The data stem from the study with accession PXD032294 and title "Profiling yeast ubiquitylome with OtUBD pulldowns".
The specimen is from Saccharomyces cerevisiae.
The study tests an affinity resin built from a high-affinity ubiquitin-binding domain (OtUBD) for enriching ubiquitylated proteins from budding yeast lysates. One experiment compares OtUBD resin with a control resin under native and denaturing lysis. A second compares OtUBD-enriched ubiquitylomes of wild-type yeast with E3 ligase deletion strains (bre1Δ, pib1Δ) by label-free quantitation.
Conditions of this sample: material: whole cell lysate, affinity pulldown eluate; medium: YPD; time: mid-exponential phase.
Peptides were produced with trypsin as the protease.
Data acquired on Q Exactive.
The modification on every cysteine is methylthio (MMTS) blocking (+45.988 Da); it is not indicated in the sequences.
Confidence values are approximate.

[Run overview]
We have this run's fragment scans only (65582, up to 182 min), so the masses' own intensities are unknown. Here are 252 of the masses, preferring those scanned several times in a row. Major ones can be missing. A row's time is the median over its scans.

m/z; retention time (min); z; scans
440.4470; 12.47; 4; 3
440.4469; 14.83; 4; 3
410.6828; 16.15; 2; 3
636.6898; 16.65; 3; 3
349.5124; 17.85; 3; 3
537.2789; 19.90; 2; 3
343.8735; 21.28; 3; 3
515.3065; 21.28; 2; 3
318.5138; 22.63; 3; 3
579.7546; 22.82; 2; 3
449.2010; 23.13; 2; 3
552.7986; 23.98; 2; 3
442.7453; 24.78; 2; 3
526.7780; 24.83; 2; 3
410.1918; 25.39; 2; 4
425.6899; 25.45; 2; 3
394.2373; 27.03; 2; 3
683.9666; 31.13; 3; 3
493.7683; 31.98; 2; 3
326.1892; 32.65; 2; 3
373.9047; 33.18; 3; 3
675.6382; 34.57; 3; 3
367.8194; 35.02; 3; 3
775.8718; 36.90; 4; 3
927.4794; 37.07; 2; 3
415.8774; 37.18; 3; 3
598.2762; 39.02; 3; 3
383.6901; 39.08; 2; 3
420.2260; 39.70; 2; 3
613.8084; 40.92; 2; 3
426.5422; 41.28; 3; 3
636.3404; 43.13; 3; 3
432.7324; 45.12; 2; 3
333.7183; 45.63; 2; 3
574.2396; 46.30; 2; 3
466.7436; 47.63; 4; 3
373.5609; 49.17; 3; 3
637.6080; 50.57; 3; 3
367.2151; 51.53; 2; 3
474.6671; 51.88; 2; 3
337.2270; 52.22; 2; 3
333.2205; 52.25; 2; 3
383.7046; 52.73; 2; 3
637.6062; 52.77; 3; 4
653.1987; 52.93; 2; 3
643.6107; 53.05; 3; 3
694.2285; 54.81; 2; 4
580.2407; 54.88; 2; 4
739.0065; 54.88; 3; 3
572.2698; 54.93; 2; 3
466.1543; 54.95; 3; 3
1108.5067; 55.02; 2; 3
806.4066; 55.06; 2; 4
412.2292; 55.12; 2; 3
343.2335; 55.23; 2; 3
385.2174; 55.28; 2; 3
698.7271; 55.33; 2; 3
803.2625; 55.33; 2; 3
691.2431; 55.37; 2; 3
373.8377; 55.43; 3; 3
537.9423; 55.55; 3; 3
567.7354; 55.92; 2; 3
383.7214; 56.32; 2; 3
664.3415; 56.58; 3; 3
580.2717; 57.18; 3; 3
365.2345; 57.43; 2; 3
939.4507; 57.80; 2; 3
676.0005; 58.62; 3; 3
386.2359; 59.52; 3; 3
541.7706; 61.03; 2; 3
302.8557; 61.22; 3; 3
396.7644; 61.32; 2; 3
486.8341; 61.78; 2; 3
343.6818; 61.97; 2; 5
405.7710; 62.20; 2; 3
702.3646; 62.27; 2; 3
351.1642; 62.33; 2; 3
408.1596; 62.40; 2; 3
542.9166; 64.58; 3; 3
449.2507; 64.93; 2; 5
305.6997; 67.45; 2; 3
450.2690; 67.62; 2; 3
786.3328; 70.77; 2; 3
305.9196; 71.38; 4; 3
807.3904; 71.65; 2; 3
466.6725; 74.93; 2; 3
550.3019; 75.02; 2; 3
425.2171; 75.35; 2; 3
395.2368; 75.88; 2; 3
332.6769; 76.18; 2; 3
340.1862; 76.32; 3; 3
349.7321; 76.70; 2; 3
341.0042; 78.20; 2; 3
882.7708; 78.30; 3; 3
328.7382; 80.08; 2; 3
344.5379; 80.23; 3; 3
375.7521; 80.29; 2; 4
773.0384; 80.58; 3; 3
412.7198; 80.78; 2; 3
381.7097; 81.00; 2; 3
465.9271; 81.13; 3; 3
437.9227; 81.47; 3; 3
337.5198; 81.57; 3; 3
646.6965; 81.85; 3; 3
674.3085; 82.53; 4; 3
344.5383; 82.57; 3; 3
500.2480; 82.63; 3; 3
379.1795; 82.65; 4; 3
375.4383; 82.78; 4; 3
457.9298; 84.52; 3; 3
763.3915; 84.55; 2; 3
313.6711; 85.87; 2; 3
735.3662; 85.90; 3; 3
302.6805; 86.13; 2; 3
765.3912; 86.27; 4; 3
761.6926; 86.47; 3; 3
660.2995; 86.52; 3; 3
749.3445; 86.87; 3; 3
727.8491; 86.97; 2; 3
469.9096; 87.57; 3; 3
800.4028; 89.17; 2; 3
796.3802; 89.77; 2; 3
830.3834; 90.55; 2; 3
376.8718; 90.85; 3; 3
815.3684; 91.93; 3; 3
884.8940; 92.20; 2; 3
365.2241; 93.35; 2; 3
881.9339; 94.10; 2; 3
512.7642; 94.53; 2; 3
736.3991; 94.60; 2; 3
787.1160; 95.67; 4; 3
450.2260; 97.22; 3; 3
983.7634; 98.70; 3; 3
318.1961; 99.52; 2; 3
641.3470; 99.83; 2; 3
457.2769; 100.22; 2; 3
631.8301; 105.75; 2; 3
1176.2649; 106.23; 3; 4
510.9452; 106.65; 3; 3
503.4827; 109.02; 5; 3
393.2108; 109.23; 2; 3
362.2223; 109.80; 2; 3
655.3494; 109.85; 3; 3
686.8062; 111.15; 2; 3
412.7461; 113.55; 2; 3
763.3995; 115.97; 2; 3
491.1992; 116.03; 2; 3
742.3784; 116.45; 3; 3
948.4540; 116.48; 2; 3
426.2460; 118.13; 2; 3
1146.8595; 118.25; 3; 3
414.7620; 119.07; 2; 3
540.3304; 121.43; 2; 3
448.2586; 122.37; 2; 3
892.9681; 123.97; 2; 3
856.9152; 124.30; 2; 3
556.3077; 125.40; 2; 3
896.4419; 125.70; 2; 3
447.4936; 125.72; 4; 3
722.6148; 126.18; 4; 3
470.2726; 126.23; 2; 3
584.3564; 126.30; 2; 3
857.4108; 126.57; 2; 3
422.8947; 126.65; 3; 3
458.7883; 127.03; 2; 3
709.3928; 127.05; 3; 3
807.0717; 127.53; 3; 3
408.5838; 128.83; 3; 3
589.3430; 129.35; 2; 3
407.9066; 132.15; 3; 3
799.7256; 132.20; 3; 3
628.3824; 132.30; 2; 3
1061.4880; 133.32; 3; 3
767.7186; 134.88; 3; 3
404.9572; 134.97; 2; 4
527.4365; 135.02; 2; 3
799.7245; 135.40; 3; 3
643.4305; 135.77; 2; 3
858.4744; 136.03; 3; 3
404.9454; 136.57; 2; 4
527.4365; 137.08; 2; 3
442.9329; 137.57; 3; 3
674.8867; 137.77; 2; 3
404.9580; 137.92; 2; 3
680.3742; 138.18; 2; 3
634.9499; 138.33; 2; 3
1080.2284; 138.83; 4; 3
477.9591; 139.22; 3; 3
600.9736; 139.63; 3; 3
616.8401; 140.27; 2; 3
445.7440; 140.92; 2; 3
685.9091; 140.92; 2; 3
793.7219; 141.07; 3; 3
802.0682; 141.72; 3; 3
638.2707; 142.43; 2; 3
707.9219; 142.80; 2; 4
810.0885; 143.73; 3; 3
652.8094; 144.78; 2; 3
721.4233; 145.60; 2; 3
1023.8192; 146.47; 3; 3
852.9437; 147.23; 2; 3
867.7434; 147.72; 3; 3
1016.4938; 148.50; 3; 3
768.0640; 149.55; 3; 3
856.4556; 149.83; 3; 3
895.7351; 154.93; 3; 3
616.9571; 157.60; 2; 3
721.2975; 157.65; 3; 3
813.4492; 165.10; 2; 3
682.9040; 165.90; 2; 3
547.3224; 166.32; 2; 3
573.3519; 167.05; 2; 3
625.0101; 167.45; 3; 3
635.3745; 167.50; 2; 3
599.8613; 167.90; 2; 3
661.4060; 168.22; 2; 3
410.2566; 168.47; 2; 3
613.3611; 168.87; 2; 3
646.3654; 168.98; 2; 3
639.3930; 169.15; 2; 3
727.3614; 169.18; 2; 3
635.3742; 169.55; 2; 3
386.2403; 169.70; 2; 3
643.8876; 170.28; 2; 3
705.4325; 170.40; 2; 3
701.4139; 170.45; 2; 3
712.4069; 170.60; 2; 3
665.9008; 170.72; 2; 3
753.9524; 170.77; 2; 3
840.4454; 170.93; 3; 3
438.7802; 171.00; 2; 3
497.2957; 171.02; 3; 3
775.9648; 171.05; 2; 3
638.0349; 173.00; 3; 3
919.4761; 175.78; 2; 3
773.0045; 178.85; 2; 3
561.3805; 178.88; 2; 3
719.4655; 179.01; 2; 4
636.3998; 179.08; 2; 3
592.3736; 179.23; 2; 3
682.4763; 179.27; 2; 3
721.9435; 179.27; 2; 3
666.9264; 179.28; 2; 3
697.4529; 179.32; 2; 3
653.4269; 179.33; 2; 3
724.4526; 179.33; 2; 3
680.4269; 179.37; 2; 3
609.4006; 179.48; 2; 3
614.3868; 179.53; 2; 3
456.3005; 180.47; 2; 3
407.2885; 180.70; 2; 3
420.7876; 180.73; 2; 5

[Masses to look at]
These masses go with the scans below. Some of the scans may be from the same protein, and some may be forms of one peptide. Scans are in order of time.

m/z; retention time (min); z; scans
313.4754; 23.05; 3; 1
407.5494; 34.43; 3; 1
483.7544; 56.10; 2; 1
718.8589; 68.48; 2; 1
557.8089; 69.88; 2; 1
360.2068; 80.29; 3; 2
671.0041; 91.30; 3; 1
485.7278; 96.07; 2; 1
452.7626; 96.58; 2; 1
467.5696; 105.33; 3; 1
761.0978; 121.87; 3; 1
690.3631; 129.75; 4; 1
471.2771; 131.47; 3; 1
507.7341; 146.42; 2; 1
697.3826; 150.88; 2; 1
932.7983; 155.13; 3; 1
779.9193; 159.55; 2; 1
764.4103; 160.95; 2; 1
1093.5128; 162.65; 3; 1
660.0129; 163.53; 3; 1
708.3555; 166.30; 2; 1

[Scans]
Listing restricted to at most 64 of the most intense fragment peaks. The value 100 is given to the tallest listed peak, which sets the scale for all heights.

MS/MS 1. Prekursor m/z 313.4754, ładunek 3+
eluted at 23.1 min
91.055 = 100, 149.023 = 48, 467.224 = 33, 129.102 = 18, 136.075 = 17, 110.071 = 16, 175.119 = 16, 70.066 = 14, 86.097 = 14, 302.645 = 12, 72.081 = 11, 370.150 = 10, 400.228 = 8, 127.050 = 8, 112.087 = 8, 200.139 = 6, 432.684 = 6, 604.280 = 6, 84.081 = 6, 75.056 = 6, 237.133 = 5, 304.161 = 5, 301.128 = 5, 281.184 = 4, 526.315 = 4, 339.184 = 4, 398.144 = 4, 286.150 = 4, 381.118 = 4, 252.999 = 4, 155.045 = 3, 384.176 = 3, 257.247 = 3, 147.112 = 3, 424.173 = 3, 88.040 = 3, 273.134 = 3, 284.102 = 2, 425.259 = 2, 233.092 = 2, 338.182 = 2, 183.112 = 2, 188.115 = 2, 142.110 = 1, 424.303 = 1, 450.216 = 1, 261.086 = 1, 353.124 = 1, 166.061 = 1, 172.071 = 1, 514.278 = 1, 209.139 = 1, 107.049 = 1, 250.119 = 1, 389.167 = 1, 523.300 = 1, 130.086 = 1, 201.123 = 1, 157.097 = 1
Fragment assignments: 175.12 is y1 | 304.16 is y2 | 467.22 is y3 | 604.28 is y4 | 302.65 is y4++ | 384.18 is y5++ | 172.07 is b2 | 286.15 is y2-H2O | 432.68 is y6-NH3++ | 155.05 is b2-NH3 | 110.07 is imm H | 112.09 is imm R-NH3 | 136.08 is imm Y
Candidate sequences:
1) GNYHYER (99%)

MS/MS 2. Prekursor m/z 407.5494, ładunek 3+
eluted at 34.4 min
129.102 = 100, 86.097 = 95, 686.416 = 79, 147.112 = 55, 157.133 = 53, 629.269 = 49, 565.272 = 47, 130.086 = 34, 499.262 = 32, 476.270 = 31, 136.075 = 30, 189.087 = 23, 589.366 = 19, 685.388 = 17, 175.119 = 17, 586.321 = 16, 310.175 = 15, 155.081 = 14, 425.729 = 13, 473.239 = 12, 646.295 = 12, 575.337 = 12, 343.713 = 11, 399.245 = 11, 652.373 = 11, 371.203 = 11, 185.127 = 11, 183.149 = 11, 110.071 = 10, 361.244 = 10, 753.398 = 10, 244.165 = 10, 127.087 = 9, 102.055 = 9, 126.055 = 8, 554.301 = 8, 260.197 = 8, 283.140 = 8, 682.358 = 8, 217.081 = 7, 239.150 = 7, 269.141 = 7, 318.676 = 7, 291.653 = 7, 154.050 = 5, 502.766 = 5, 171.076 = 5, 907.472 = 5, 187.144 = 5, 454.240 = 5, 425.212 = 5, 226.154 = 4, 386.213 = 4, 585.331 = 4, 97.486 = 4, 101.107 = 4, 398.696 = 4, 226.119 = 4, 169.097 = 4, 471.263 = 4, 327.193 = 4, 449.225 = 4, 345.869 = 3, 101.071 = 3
Fragment assignments: 147.11 is y1 | 260.20 is y2 | 361.24 is y3 | 476.27 is y4 | 575.34 is y5 | 371.20 is b3 | 499.26 is b4 | 646.30 is b5 | 129.10 is y1-H2O | 130.09 is y1-NH3 | 239.15 is b2-NH3 | 629.27 is b5-NH3 | 386.21 is parent-CH4SO+++ | 86.10 is imm L/I | 101.07 is imm Q | 101.11 is imm K
Candidate sequences:
1) VRDQM(+15.99)VDTLK (99%)

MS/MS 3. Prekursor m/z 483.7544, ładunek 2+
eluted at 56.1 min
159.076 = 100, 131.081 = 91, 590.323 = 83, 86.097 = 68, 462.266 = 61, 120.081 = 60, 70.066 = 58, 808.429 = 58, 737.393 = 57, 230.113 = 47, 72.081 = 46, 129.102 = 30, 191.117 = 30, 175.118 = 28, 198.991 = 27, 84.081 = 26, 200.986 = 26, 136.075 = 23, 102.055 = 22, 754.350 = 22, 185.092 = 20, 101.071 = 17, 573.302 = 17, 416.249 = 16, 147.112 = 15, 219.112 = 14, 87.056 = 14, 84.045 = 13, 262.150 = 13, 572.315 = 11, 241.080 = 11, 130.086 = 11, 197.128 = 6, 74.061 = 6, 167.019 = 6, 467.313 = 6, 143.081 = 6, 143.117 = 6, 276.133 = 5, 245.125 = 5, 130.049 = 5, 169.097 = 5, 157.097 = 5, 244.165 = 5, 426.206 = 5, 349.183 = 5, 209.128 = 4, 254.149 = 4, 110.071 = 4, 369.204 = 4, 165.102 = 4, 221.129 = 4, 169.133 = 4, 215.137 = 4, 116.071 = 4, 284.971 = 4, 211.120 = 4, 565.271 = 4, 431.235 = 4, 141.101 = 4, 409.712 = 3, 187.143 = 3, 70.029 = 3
Fragment assignments: 175.12 is y1 | 262.15 is y2 | 462.27 is y4 | 590.32 is y5 | 737.39 is y6 | 369.20 is y6++ | 808.43 is y7 | 159.08 is b2 | 230.11 is b3 | 245.13 is y2-NH3 | 572.32 is y5-H2O | 573.30 is y5-NH3 | 431.24 is y8-H2O++ | 131.08 is a2 | 143.08 is int. AA | 191.12 is int. AF-CO | 219.11 is int. AF | 276.13 is int. FQ | 84.05 is imm Q-NH3 | 86.10 is imm L/I | 101.07 is imm Q | 120.08 is imm F
Candidate sequences:
1) SAAFQSLSR (99%)

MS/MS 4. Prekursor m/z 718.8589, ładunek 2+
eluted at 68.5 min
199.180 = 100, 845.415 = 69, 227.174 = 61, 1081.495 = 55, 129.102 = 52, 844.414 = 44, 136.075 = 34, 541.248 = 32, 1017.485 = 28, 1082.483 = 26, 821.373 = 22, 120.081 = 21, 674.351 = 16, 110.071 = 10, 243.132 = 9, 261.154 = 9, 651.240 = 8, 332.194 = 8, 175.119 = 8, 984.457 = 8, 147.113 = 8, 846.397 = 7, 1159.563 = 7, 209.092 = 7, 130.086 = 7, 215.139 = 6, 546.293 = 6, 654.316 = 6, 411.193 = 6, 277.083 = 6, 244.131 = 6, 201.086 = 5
Fragment assignments: 147.11 is y1 | 261.15 is y2 | 332.19 is y3 | 546.29 is y5 | 674.35 is y6 | 821.37 is y7 | 411.19 is y7++ | 984.46 is y8 | 1081.50 is y9 | 541.25 is y9++ | 227.17 is b2 | 129.10 is y1-H2O | 130.09 is y1-NH3 | 244.13 is y2-NH3 | 199.18 is a2 | 215.14 is int. LE-CO | 243.13 is int. LE | 651.24 is int. PYM(+15.99)QD | 136.08 is imm Y
Candidate sequences:
1) ILEPYM(+15.99)QDVANK (99%)

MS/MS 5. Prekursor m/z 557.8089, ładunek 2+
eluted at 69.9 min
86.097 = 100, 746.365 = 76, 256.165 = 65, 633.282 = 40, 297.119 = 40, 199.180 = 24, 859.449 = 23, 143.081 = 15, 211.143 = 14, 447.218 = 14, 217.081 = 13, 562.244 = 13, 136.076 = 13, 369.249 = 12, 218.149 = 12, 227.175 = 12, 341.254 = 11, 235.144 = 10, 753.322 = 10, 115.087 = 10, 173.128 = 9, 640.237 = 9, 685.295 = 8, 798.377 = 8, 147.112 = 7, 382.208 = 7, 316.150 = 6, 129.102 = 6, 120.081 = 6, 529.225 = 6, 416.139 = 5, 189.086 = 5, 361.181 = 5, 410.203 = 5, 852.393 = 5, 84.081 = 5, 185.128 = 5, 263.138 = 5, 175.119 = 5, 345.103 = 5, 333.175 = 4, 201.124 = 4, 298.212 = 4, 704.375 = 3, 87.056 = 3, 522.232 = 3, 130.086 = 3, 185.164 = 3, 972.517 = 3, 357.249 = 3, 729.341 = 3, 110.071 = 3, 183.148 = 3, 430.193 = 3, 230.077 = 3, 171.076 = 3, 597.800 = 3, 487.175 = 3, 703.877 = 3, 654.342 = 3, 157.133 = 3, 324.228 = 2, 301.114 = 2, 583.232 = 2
Fragment assignments: 147.11 is y1 | 218.15 is y2 | 333.18 is y3 | 447.22 is y4 | 562.24 is y5 | 633.28 is y6 | 746.37 is y7 | 859.45 is y8 | 143.08 is b2 | 256.17 is b3 | 369.25 is b4 | 129.10 is y1-H2O | 130.09 is y1-NH3 | 201.12 is y2-NH3 | 316.15 is y3-NH3 | 430.19 is y4-NH3 | 729.34 is y7-NH3 | 115.09 is a2 | 341.25 is a4 | 157.13 is int. AL-CO | 185.13 is int. AL | 199.18 is int. LI-CO | 227.18 is int. LI | 230.08 is int. DN | 298.21 is int. ALI | 301.11 is int. ADN | 345.10 is int. DND | 416.14 is int. ADND | 84.08 is imm K-NH3 | 86.10 is imm L/I | 87.06 is imm N
Candidate sequences:
1) AALILADNDAK (99%)

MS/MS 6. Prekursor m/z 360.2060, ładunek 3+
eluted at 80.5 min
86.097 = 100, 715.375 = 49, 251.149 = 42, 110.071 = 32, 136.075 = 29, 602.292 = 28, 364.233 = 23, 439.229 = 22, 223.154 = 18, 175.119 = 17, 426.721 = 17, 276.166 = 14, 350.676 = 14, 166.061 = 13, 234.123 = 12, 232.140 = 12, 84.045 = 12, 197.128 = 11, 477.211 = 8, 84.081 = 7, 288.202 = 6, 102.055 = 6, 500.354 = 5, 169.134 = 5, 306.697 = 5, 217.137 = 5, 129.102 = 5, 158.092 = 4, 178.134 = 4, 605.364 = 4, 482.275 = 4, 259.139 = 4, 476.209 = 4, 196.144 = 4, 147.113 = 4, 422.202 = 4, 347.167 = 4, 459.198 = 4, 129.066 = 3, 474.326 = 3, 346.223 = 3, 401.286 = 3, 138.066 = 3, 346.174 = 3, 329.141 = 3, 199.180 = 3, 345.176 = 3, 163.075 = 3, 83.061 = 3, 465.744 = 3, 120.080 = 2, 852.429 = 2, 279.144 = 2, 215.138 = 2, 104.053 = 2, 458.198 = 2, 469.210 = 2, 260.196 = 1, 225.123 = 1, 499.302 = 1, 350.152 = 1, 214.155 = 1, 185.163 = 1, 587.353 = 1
Fragment assignments: 175.12 is y1 | 276.17 is y2 | 439.23 is y3 | 602.29 is y4 | 715.38 is y5 | 852.43 is y6 | 426.72 is y6++ | 364.23 is b3 | 158.09 is y1-NH3 | 259.14 is y2-NH3 | 422.20 is y3-NH3 | 346.22 is b3-H2O | 199.18 is a2 | 223.15 is int. LH-CO | 251.15 is int. LH | 86.10 is imm L/I | 110.07 is imm H | 136.08 is imm Y
Candidate sequences:
1) LLHLYYTR (99%)

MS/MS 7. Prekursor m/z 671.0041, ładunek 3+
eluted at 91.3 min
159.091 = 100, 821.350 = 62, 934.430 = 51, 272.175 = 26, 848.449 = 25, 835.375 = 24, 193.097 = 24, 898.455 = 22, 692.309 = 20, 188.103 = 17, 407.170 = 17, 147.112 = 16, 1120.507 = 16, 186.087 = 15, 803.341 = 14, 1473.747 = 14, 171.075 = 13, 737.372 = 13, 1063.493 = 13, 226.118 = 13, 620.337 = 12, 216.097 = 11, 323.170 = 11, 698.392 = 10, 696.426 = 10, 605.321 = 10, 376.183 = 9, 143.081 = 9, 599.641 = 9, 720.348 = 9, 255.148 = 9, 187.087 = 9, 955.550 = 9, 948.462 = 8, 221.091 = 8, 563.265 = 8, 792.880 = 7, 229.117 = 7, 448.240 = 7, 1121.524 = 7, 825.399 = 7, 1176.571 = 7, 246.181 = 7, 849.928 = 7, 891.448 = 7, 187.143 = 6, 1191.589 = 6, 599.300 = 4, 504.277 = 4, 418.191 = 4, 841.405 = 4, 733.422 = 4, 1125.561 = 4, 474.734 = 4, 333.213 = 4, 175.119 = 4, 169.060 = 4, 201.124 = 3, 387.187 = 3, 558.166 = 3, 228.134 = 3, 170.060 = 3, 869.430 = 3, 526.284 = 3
Fragment assignments: 147.11 is y1 | 376.18 is y3 | 504.28 is y4 | 605.32 is y5 | 720.35 is y6 | 835.38 is y7 | 418.19 is y7++ | 948.46 is y8 | 474.73 is y8++ | 1063.49 is y9 | 1176.57 is y10 | 1473.75 is y13 | 737.37 is y13++ | 849.93 is y15++ | 898.46 is y16++ | 216.10 is b2 | 188.10 is a2 | 323.17 is int. PPQ | 526.28 is int. PSLLD | 620.34 is int. PPQPSL
Candidate sequences:
1) NTPPQPSLLDIDDTKNDK (99%)

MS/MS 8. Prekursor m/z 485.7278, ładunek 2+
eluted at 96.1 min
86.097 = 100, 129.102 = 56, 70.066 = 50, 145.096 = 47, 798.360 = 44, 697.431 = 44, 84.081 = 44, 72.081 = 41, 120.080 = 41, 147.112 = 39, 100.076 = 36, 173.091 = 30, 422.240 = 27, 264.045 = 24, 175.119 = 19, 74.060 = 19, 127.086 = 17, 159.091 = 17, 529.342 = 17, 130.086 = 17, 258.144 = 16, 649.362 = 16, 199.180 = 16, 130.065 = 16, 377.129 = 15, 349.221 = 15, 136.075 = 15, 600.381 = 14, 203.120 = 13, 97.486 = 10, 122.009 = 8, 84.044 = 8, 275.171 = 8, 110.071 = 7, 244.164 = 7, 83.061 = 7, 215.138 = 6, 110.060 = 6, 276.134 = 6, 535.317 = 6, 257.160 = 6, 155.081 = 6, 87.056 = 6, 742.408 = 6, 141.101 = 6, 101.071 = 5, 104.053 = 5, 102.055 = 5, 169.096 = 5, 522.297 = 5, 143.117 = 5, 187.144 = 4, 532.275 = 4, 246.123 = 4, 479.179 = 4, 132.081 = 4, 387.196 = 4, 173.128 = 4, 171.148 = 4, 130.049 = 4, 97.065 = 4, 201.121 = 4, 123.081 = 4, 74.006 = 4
Fragment assignments: 147.11 is y1 | 275.17 is y2 | 422.24 is y3 | 535.32 is y4 | 649.36 is y5 | 798.36 is y6 | 173.09 is b2 | 129.10 is y1-H2O | 130.09 is y1-NH3 | 257.16 is y2-H2O | 258.14 is y2-NH3 | 155.08 is b2-H2O | 145.10 is a2 | 377.13 is int. CNL | 74.06 is imm T | 84.04 is imm Q-NH3 | 84.08 is imm K-NH3 | 86.10 is imm L/I | 87.06 is imm N | 101.07 is imm Q | 120.08 is imm F
Candidate sequences:
1) ATCNLFQK (99%)

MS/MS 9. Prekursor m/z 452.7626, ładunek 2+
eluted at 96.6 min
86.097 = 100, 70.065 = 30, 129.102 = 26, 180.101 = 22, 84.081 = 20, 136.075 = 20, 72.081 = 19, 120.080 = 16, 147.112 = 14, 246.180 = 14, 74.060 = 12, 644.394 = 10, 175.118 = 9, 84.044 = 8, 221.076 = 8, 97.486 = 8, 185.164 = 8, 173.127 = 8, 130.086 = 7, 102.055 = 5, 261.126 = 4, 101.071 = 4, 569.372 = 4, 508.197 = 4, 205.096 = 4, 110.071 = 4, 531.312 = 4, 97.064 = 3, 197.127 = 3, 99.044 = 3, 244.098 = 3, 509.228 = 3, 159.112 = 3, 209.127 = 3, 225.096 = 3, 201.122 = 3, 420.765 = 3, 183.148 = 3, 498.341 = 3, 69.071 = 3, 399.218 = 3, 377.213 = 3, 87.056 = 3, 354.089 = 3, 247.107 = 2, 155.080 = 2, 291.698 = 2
Fragment assignments: 147.11 is y1 | 246.18 is y2 | 531.31 is y5 | 644.39 is y6 | 261.13 is b2 | 129.10 is y1-H2O | 130.09 is y1-NH3 | 197.13 is b2-CH4SO | 420.77 is parent-CH4SO++ | 72.08 is imm V | 84.08 is imm K-NH3 | 86.10 is imm L/I
Candidate sequences:
1) LM(+15.99)LGLDVK (65%)

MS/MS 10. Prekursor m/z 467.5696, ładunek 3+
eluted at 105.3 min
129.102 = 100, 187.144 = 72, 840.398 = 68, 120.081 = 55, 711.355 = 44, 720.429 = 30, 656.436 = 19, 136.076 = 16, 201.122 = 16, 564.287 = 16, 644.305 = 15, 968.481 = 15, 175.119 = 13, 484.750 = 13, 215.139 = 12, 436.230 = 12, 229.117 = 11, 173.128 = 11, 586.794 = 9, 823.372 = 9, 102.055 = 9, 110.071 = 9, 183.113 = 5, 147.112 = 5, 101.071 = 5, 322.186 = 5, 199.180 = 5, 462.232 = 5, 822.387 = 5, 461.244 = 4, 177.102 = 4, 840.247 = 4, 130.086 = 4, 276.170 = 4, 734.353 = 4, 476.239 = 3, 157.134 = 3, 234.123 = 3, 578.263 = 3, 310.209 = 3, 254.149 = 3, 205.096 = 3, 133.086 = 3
Fragment assignments: 175.12 is y1 | 322.19 is y2 | 436.23 is y3 | 564.29 is y4 | 711.36 is y5 | 840.40 is y6 | 484.75 is y7++ | 586.79 is y9++ | 644.31 is y10++ | 229.12 is b2 | 822.39 is y6-H2O | 823.37 is y6-NH3 | 476.24 is y7-NH3++ | 201.12 is a2 | 177.10 is int. GF-CO | 205.10 is int. GF | 276.17 is int. FK | 462.23 is int. GFKE | 101.07 is imm Q | 102.06 is imm E | 120.08 is imm F
Candidate sequences:
1) IDGFKEFQNFR (99%)

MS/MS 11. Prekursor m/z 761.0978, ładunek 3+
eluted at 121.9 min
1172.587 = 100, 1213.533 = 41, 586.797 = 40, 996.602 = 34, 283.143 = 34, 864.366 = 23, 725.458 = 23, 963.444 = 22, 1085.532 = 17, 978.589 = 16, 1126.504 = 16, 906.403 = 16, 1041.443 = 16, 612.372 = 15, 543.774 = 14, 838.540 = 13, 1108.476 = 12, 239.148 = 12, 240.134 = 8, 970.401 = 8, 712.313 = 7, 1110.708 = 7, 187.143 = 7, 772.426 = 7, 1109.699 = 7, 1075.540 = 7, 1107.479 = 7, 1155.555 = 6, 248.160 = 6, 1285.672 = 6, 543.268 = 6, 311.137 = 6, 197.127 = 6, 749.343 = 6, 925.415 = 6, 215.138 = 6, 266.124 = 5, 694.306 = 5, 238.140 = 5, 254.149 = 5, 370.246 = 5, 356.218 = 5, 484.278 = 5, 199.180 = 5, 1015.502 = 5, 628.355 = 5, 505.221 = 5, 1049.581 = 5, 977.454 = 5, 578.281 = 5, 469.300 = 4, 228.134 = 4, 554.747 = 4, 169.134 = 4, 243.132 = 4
Fragment assignments: 248.16 is y2 | 1075.54 is y9 | 1172.59 is y10 | 586.80 is y10++ | 1285.67 is y11 | 370.25 is b3 | 612.37 is b5 | 725.46 is b6 | 838.54 is b7 | 996.60 is b9 | 1109.70 is b10 | 1155.56 is y10-NH3 | 578.28 is y10-NH3++ | 239.15 is b2-H2O | 240.13 is b2-NH3 | 978.59 is b9-H2O | 215.14 is int. LE-CO | 243.13 is int. LE | 356.22 is int. ILE | 469.30 is int. ILEI | 484.28 is int. QILE | 1110.71 is b10 isotope
Candidate sequences:
1) KQILEILSALPNDQKENVTK (90%)

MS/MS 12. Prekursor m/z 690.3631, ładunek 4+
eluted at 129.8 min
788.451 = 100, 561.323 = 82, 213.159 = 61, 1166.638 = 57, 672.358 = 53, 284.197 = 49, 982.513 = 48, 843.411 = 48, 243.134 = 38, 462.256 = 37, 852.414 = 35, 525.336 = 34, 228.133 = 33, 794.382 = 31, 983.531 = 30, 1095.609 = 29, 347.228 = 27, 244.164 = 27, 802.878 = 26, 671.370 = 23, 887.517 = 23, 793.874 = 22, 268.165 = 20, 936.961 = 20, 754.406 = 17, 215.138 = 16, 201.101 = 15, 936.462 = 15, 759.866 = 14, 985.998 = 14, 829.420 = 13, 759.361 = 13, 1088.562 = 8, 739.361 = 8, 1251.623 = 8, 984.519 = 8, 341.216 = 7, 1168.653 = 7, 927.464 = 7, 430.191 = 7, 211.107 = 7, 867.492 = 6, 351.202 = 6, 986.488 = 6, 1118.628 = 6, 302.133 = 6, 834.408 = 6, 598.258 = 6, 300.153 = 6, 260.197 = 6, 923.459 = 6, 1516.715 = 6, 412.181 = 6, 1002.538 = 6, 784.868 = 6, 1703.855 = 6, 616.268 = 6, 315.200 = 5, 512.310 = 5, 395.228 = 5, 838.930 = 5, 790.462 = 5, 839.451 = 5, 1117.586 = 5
Fragment assignments: 260.20 is y2 | 347.23 is y3 | 462.26 is y4 | 561.32 is y5 | 788.45 is y7 | 887.52 is y8 | 754.41 is y14++ | 243.13 is b2 | 1088.56 is b9 | 1251.62 is b10 | 759.36 is b12++ | 802.88 is b13++ | 852.41 is b14++ | 936.46 is b16++ | 986.00 is b17++ | 671.37 is y6-H2O | 672.36 is y6-NH3 | 793.87 is b13-H2O++ | 843.41 is b14-H2O++ | 927.46 is b16-H2O++ | 215.14 is a2 | 228.13 is int. VQ | 268.17 is int. VPA | 302.13 is int. VDS | 430.19 is int. QVDS | 759.87 is b12++ isotope | 794.38 is b13-H2O++ isotope | 936.96 is b16++ isotope
Candidate sequences:
1) ELIKDNDFIYHESVPAVVQVDSIK (99%)

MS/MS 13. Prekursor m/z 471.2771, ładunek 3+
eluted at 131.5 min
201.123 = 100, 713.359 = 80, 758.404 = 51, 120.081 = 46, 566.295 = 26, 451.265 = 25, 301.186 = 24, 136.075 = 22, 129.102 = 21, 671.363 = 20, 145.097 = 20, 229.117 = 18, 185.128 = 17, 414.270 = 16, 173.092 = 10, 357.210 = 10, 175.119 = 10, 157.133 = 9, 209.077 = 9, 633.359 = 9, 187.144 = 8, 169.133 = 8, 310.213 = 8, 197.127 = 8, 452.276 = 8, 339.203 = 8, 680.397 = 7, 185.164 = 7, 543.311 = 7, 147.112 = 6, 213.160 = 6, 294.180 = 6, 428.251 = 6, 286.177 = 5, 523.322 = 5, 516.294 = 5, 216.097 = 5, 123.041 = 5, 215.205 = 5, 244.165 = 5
Fragment assignments: 147.11 is y1 | 244.17 is y2 | 301.19 is y3 | 414.27 is y4 | 543.31 is y5 | 671.36 is y6 | 758.40 is y7 | 173.09 is b2 | 286.18 is b3 | 357.21 is b4 | 129.10 is y1-H2O | 339.20 is b4-H2O | 523.32 is b6-H2O | 145.10 is a2
Candidate sequences:
1) TALALAISQELGPK (99%)

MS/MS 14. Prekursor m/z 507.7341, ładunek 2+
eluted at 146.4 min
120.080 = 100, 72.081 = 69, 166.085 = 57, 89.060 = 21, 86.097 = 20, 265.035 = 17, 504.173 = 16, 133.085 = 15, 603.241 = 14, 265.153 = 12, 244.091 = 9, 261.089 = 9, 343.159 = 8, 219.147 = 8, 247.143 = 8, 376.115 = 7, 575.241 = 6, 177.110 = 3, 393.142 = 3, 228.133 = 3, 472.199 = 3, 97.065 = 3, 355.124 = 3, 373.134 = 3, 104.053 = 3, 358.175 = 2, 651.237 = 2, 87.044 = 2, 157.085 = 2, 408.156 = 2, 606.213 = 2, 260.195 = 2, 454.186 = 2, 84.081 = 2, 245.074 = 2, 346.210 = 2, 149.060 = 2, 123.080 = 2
Fragment assignments: 166.09 is y1 | 265.15 is y2 | 261.09 is b2 | 376.12 is b3 | 504.17 is b4 | 603.24 is b5 | 247.14 is y2-H2O | 228.13 is int. QV | 244.09 is int. DQ | 245.07 is int. ED | 343.16 is int. DQV | 346.21 is int. VFV | 355.12 is int. EDQ-H2O | 373.13 is int. EDQ | 472.20 is int. EDQV | 72.08 is imm V | 104.05 is imm M | 120.08 is imm F
Candidate sequences:
1) MEDQVFVF (99%)

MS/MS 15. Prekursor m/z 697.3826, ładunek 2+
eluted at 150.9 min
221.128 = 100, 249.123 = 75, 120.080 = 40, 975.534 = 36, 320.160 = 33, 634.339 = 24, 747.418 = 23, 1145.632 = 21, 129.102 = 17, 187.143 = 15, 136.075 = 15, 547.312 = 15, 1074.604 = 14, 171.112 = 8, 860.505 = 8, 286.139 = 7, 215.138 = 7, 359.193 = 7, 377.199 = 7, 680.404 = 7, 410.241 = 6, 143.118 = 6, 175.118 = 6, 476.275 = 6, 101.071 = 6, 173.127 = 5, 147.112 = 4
Fragment assignments: 147.11 is y1 | 377.20 is y3 | 476.28 is y4 | 547.31 is y5 | 634.34 is y6 | 747.42 is y7 | 860.51 is y8 | 975.53 is y9 | 1074.60 is y10 | 1145.63 is y11 | 249.12 is b2 | 320.16 is b3 | 129.10 is y1-H2O | 359.19 is y3-H2O | 221.13 is a2 | 143.12 is int. AV-CO | 171.11 is int. AV | 286.14 is int. AVD | 120.08 is imm F
Candidate sequences:
1) TFAVDLLSAVETK (99%)

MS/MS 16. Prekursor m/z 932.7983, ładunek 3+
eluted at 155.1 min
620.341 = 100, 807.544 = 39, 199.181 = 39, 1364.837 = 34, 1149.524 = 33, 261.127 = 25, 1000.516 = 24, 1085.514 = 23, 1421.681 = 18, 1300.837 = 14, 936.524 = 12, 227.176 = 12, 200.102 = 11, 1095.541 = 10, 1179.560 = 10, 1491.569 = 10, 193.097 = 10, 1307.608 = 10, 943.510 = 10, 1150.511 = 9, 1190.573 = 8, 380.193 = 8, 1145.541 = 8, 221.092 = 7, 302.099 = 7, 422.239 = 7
Fragment assignments: 943.51 is y9 | 1000.52 is y10 | 1149.52 is y11 | 380.19 is b3 | 1179.56 is b11 | 1307.61 is b12 | 936.52 is y10-CH4SO
Candidate sequences:
1) EHLPAATMDNVQILICGPPAM(+15.99)VASVR picked at isotope +1 (60%)

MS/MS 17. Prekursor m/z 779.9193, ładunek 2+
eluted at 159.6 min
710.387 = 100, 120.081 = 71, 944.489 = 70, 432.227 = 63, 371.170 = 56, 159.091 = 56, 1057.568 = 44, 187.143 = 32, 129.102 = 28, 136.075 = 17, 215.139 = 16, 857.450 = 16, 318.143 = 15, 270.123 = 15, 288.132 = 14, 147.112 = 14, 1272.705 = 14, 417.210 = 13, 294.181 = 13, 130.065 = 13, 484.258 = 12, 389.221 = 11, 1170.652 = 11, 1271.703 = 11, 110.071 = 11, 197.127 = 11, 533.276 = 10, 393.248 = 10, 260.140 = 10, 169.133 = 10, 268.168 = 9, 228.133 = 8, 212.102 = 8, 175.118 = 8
Fragment assignments: 147.11 is y1 | 294.18 is y2 | 393.25 is y3 | 710.39 is y6 | 857.45 is y7 | 944.49 is y8 | 1057.57 is y9 | 1170.65 is y10 | 1271.70 is y11 | 288.13 is b2 | 129.10 is y1-H2O | 270.12 is b2-H2O | 371.17 is b3-H2O | 484.26 is b4-H2O | 260.14 is a2 | 187.14 is int. TI-CO | 197.13 is int. TI-H2O | 215.14 is int. TI | 318.14 is int. PGY | 417.21 is int. PGYV | 120.08 is imm F | 136.08 is imm Y | 159.09 is imm W | 1272.71 is y11 isotope
Candidate sequences:
1) WTTIISFPGYVFK (99%)

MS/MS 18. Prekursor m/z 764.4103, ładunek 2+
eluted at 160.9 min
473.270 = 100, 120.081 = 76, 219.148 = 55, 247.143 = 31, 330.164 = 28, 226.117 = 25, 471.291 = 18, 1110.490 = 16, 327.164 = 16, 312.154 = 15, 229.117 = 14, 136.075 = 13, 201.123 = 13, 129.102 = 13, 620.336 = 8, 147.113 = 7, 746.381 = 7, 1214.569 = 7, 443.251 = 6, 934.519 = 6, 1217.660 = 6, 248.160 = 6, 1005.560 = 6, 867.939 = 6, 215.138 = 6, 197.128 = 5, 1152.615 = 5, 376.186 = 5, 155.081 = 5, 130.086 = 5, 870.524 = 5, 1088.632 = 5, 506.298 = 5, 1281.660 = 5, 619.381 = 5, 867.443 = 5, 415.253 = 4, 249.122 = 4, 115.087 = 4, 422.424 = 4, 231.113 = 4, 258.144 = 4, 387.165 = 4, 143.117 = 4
Fragment assignments: 147.11 is y1 | 506.30 is y4 | 619.38 is y5 | 934.52 is y8 | 1005.56 is y9 | 1152.62 is y10 | 1281.66 is y11 | 247.14 is b2 | 376.19 is b3 | 129.10 is y1-H2O | 130.09 is y1-NH3 | 870.52 is y8-CH4SO | 1088.63 is y10-CH4SO | 219.15 is a2 | 120.08 is imm F
Candidate sequences:
1) FVEFADTVLM(+15.99)VLK (99%)

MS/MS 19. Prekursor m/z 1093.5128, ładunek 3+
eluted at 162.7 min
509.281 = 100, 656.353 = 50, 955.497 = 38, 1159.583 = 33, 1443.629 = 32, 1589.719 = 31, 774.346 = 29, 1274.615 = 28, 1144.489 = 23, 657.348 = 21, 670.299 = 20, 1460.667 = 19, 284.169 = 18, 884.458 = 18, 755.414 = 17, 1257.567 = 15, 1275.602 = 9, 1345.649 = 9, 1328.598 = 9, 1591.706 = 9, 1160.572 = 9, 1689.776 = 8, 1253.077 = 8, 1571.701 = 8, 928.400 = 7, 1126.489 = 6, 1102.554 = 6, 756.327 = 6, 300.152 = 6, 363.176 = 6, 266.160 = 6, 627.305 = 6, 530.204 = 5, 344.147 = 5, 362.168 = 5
Fragment assignments: no ion series assigned
Candidate sequences: no reliable match

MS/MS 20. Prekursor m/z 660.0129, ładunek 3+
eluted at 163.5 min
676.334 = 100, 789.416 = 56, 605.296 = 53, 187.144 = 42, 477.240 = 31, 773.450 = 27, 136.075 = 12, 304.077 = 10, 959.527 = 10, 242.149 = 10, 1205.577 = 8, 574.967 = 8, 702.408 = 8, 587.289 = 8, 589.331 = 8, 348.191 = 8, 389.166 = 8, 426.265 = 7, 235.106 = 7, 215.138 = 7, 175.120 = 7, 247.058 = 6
Fragment assignments: 175.12 is y1 | 477.24 is y4 | 605.30 is y5 | 676.33 is y6 | 789.42 is y7 | 959.53 is y9 | 1205.58 is y11 | 235.11 is b2 | 348.19 is b3 | 589.33 is b5 | 702.41 is b6 | 773.45 is b7 | 587.29 is y5-H2O | 242.15 is int. LQ | 304.08 is int. PCG | 426.27 is int. ALQL | 136.08 is imm Y
Candidate sequences:
1) YALQLLAPCGILAQTSNR (99%)

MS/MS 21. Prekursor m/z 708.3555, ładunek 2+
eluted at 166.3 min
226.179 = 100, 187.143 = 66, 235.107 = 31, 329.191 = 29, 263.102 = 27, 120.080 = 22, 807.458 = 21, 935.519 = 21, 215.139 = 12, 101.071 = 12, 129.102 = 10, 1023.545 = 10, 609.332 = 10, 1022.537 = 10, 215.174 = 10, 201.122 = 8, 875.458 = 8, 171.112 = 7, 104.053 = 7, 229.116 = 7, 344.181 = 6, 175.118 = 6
Fragment assignments: 175.12 is y1 | 609.33 is y5 | 807.46 is y7 | 935.52 is y8 | 263.10 is b2 | 235.11 is a2 | 101.07 is imm Q | 104.05 is imm M | 120.08 is imm F
Candidate sequences:
1) DFMSQVVSFISR (85%)

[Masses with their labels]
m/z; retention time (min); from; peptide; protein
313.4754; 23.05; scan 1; GNYHYER; CBR1
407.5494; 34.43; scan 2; VRDQM(+15.99)VDTLK; SLC1
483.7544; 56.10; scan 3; SAAFQSLSR; BRO1
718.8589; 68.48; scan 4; ILEPYM(+15.99)QDVANK; BRO1
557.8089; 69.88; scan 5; AALILADNDAK; PIS1
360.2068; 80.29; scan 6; LLHLYYTR; PIS1
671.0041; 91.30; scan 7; NTPPQPSLLDIDDTKNDK; BRO1
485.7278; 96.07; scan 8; ATCNLFQK; BRO1
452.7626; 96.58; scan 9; LM(+15.99)LGLDVK (uncertain); SLC1, if the peptide is right
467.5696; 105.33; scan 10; IDGFKEFQNFR; HPR1
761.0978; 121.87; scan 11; KQILEILSALPNDQKENVTK; BRO1
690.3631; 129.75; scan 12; ELIKDNDFIYHESVPAVVQVDSIK; BRO1
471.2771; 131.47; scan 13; TALALAISQELGPK; RVB1
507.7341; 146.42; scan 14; MEDQVFVF; CBR1
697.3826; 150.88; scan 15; TFAVDLLSAVETK; TAO3
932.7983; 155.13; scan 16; EHLPAATMDNVQILICGPPAM(+15.99)VASVR picked at isotope +1 (uncertain); CBR1, if the peptide is right
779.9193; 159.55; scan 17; WTTIISFPGYVFK; PIS1
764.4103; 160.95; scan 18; FVEFADTVLM(+15.99)VLK; ELO1
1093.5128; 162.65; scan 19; unlabelled; -
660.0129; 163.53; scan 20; YALQLLAPCGILAQTSNR; RVB1
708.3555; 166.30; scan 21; DFMSQVVSFISR; TAO3

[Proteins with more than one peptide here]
- Scans 1 and 14: 2 peptides of NADH-cytochrome b5 reductase 1 (CBR1, P38626). These scans cover residues 137-143 and 277-284 of its 284 residues. Scan 16 may belong here too.
- Scans 3, 4, 7, 8, 11 and 12: 6 peptides of Vacuolar-sorting protein BRO1 (BRO1, P48582). These scans cover residues 212-219, 311-334, 347-358, 467-486, 531-548 and 740-748 of its 844 residues.
- Scans 5, 6 and 17: 3 peptides of CDP-diacylglycerol--inositol 3-phosphatidyltransferase (PIS1, P06197). These scans cover residues 139-146, 178-190 and 201-211 of its 220 residues.
- Scans 13 and 20: 2 peptides of RuvB-like protein 1 (RVB1, Q03940). These scans cover residues 86-99 and 414-431 of its 463 residues.
- Scans 15 and 21: 2 peptides of Cell morphogenesis protein PAG1 (TAO3, P40468). These scans cover residues 1483-1495 and 2060-2071 of its 2376 residues.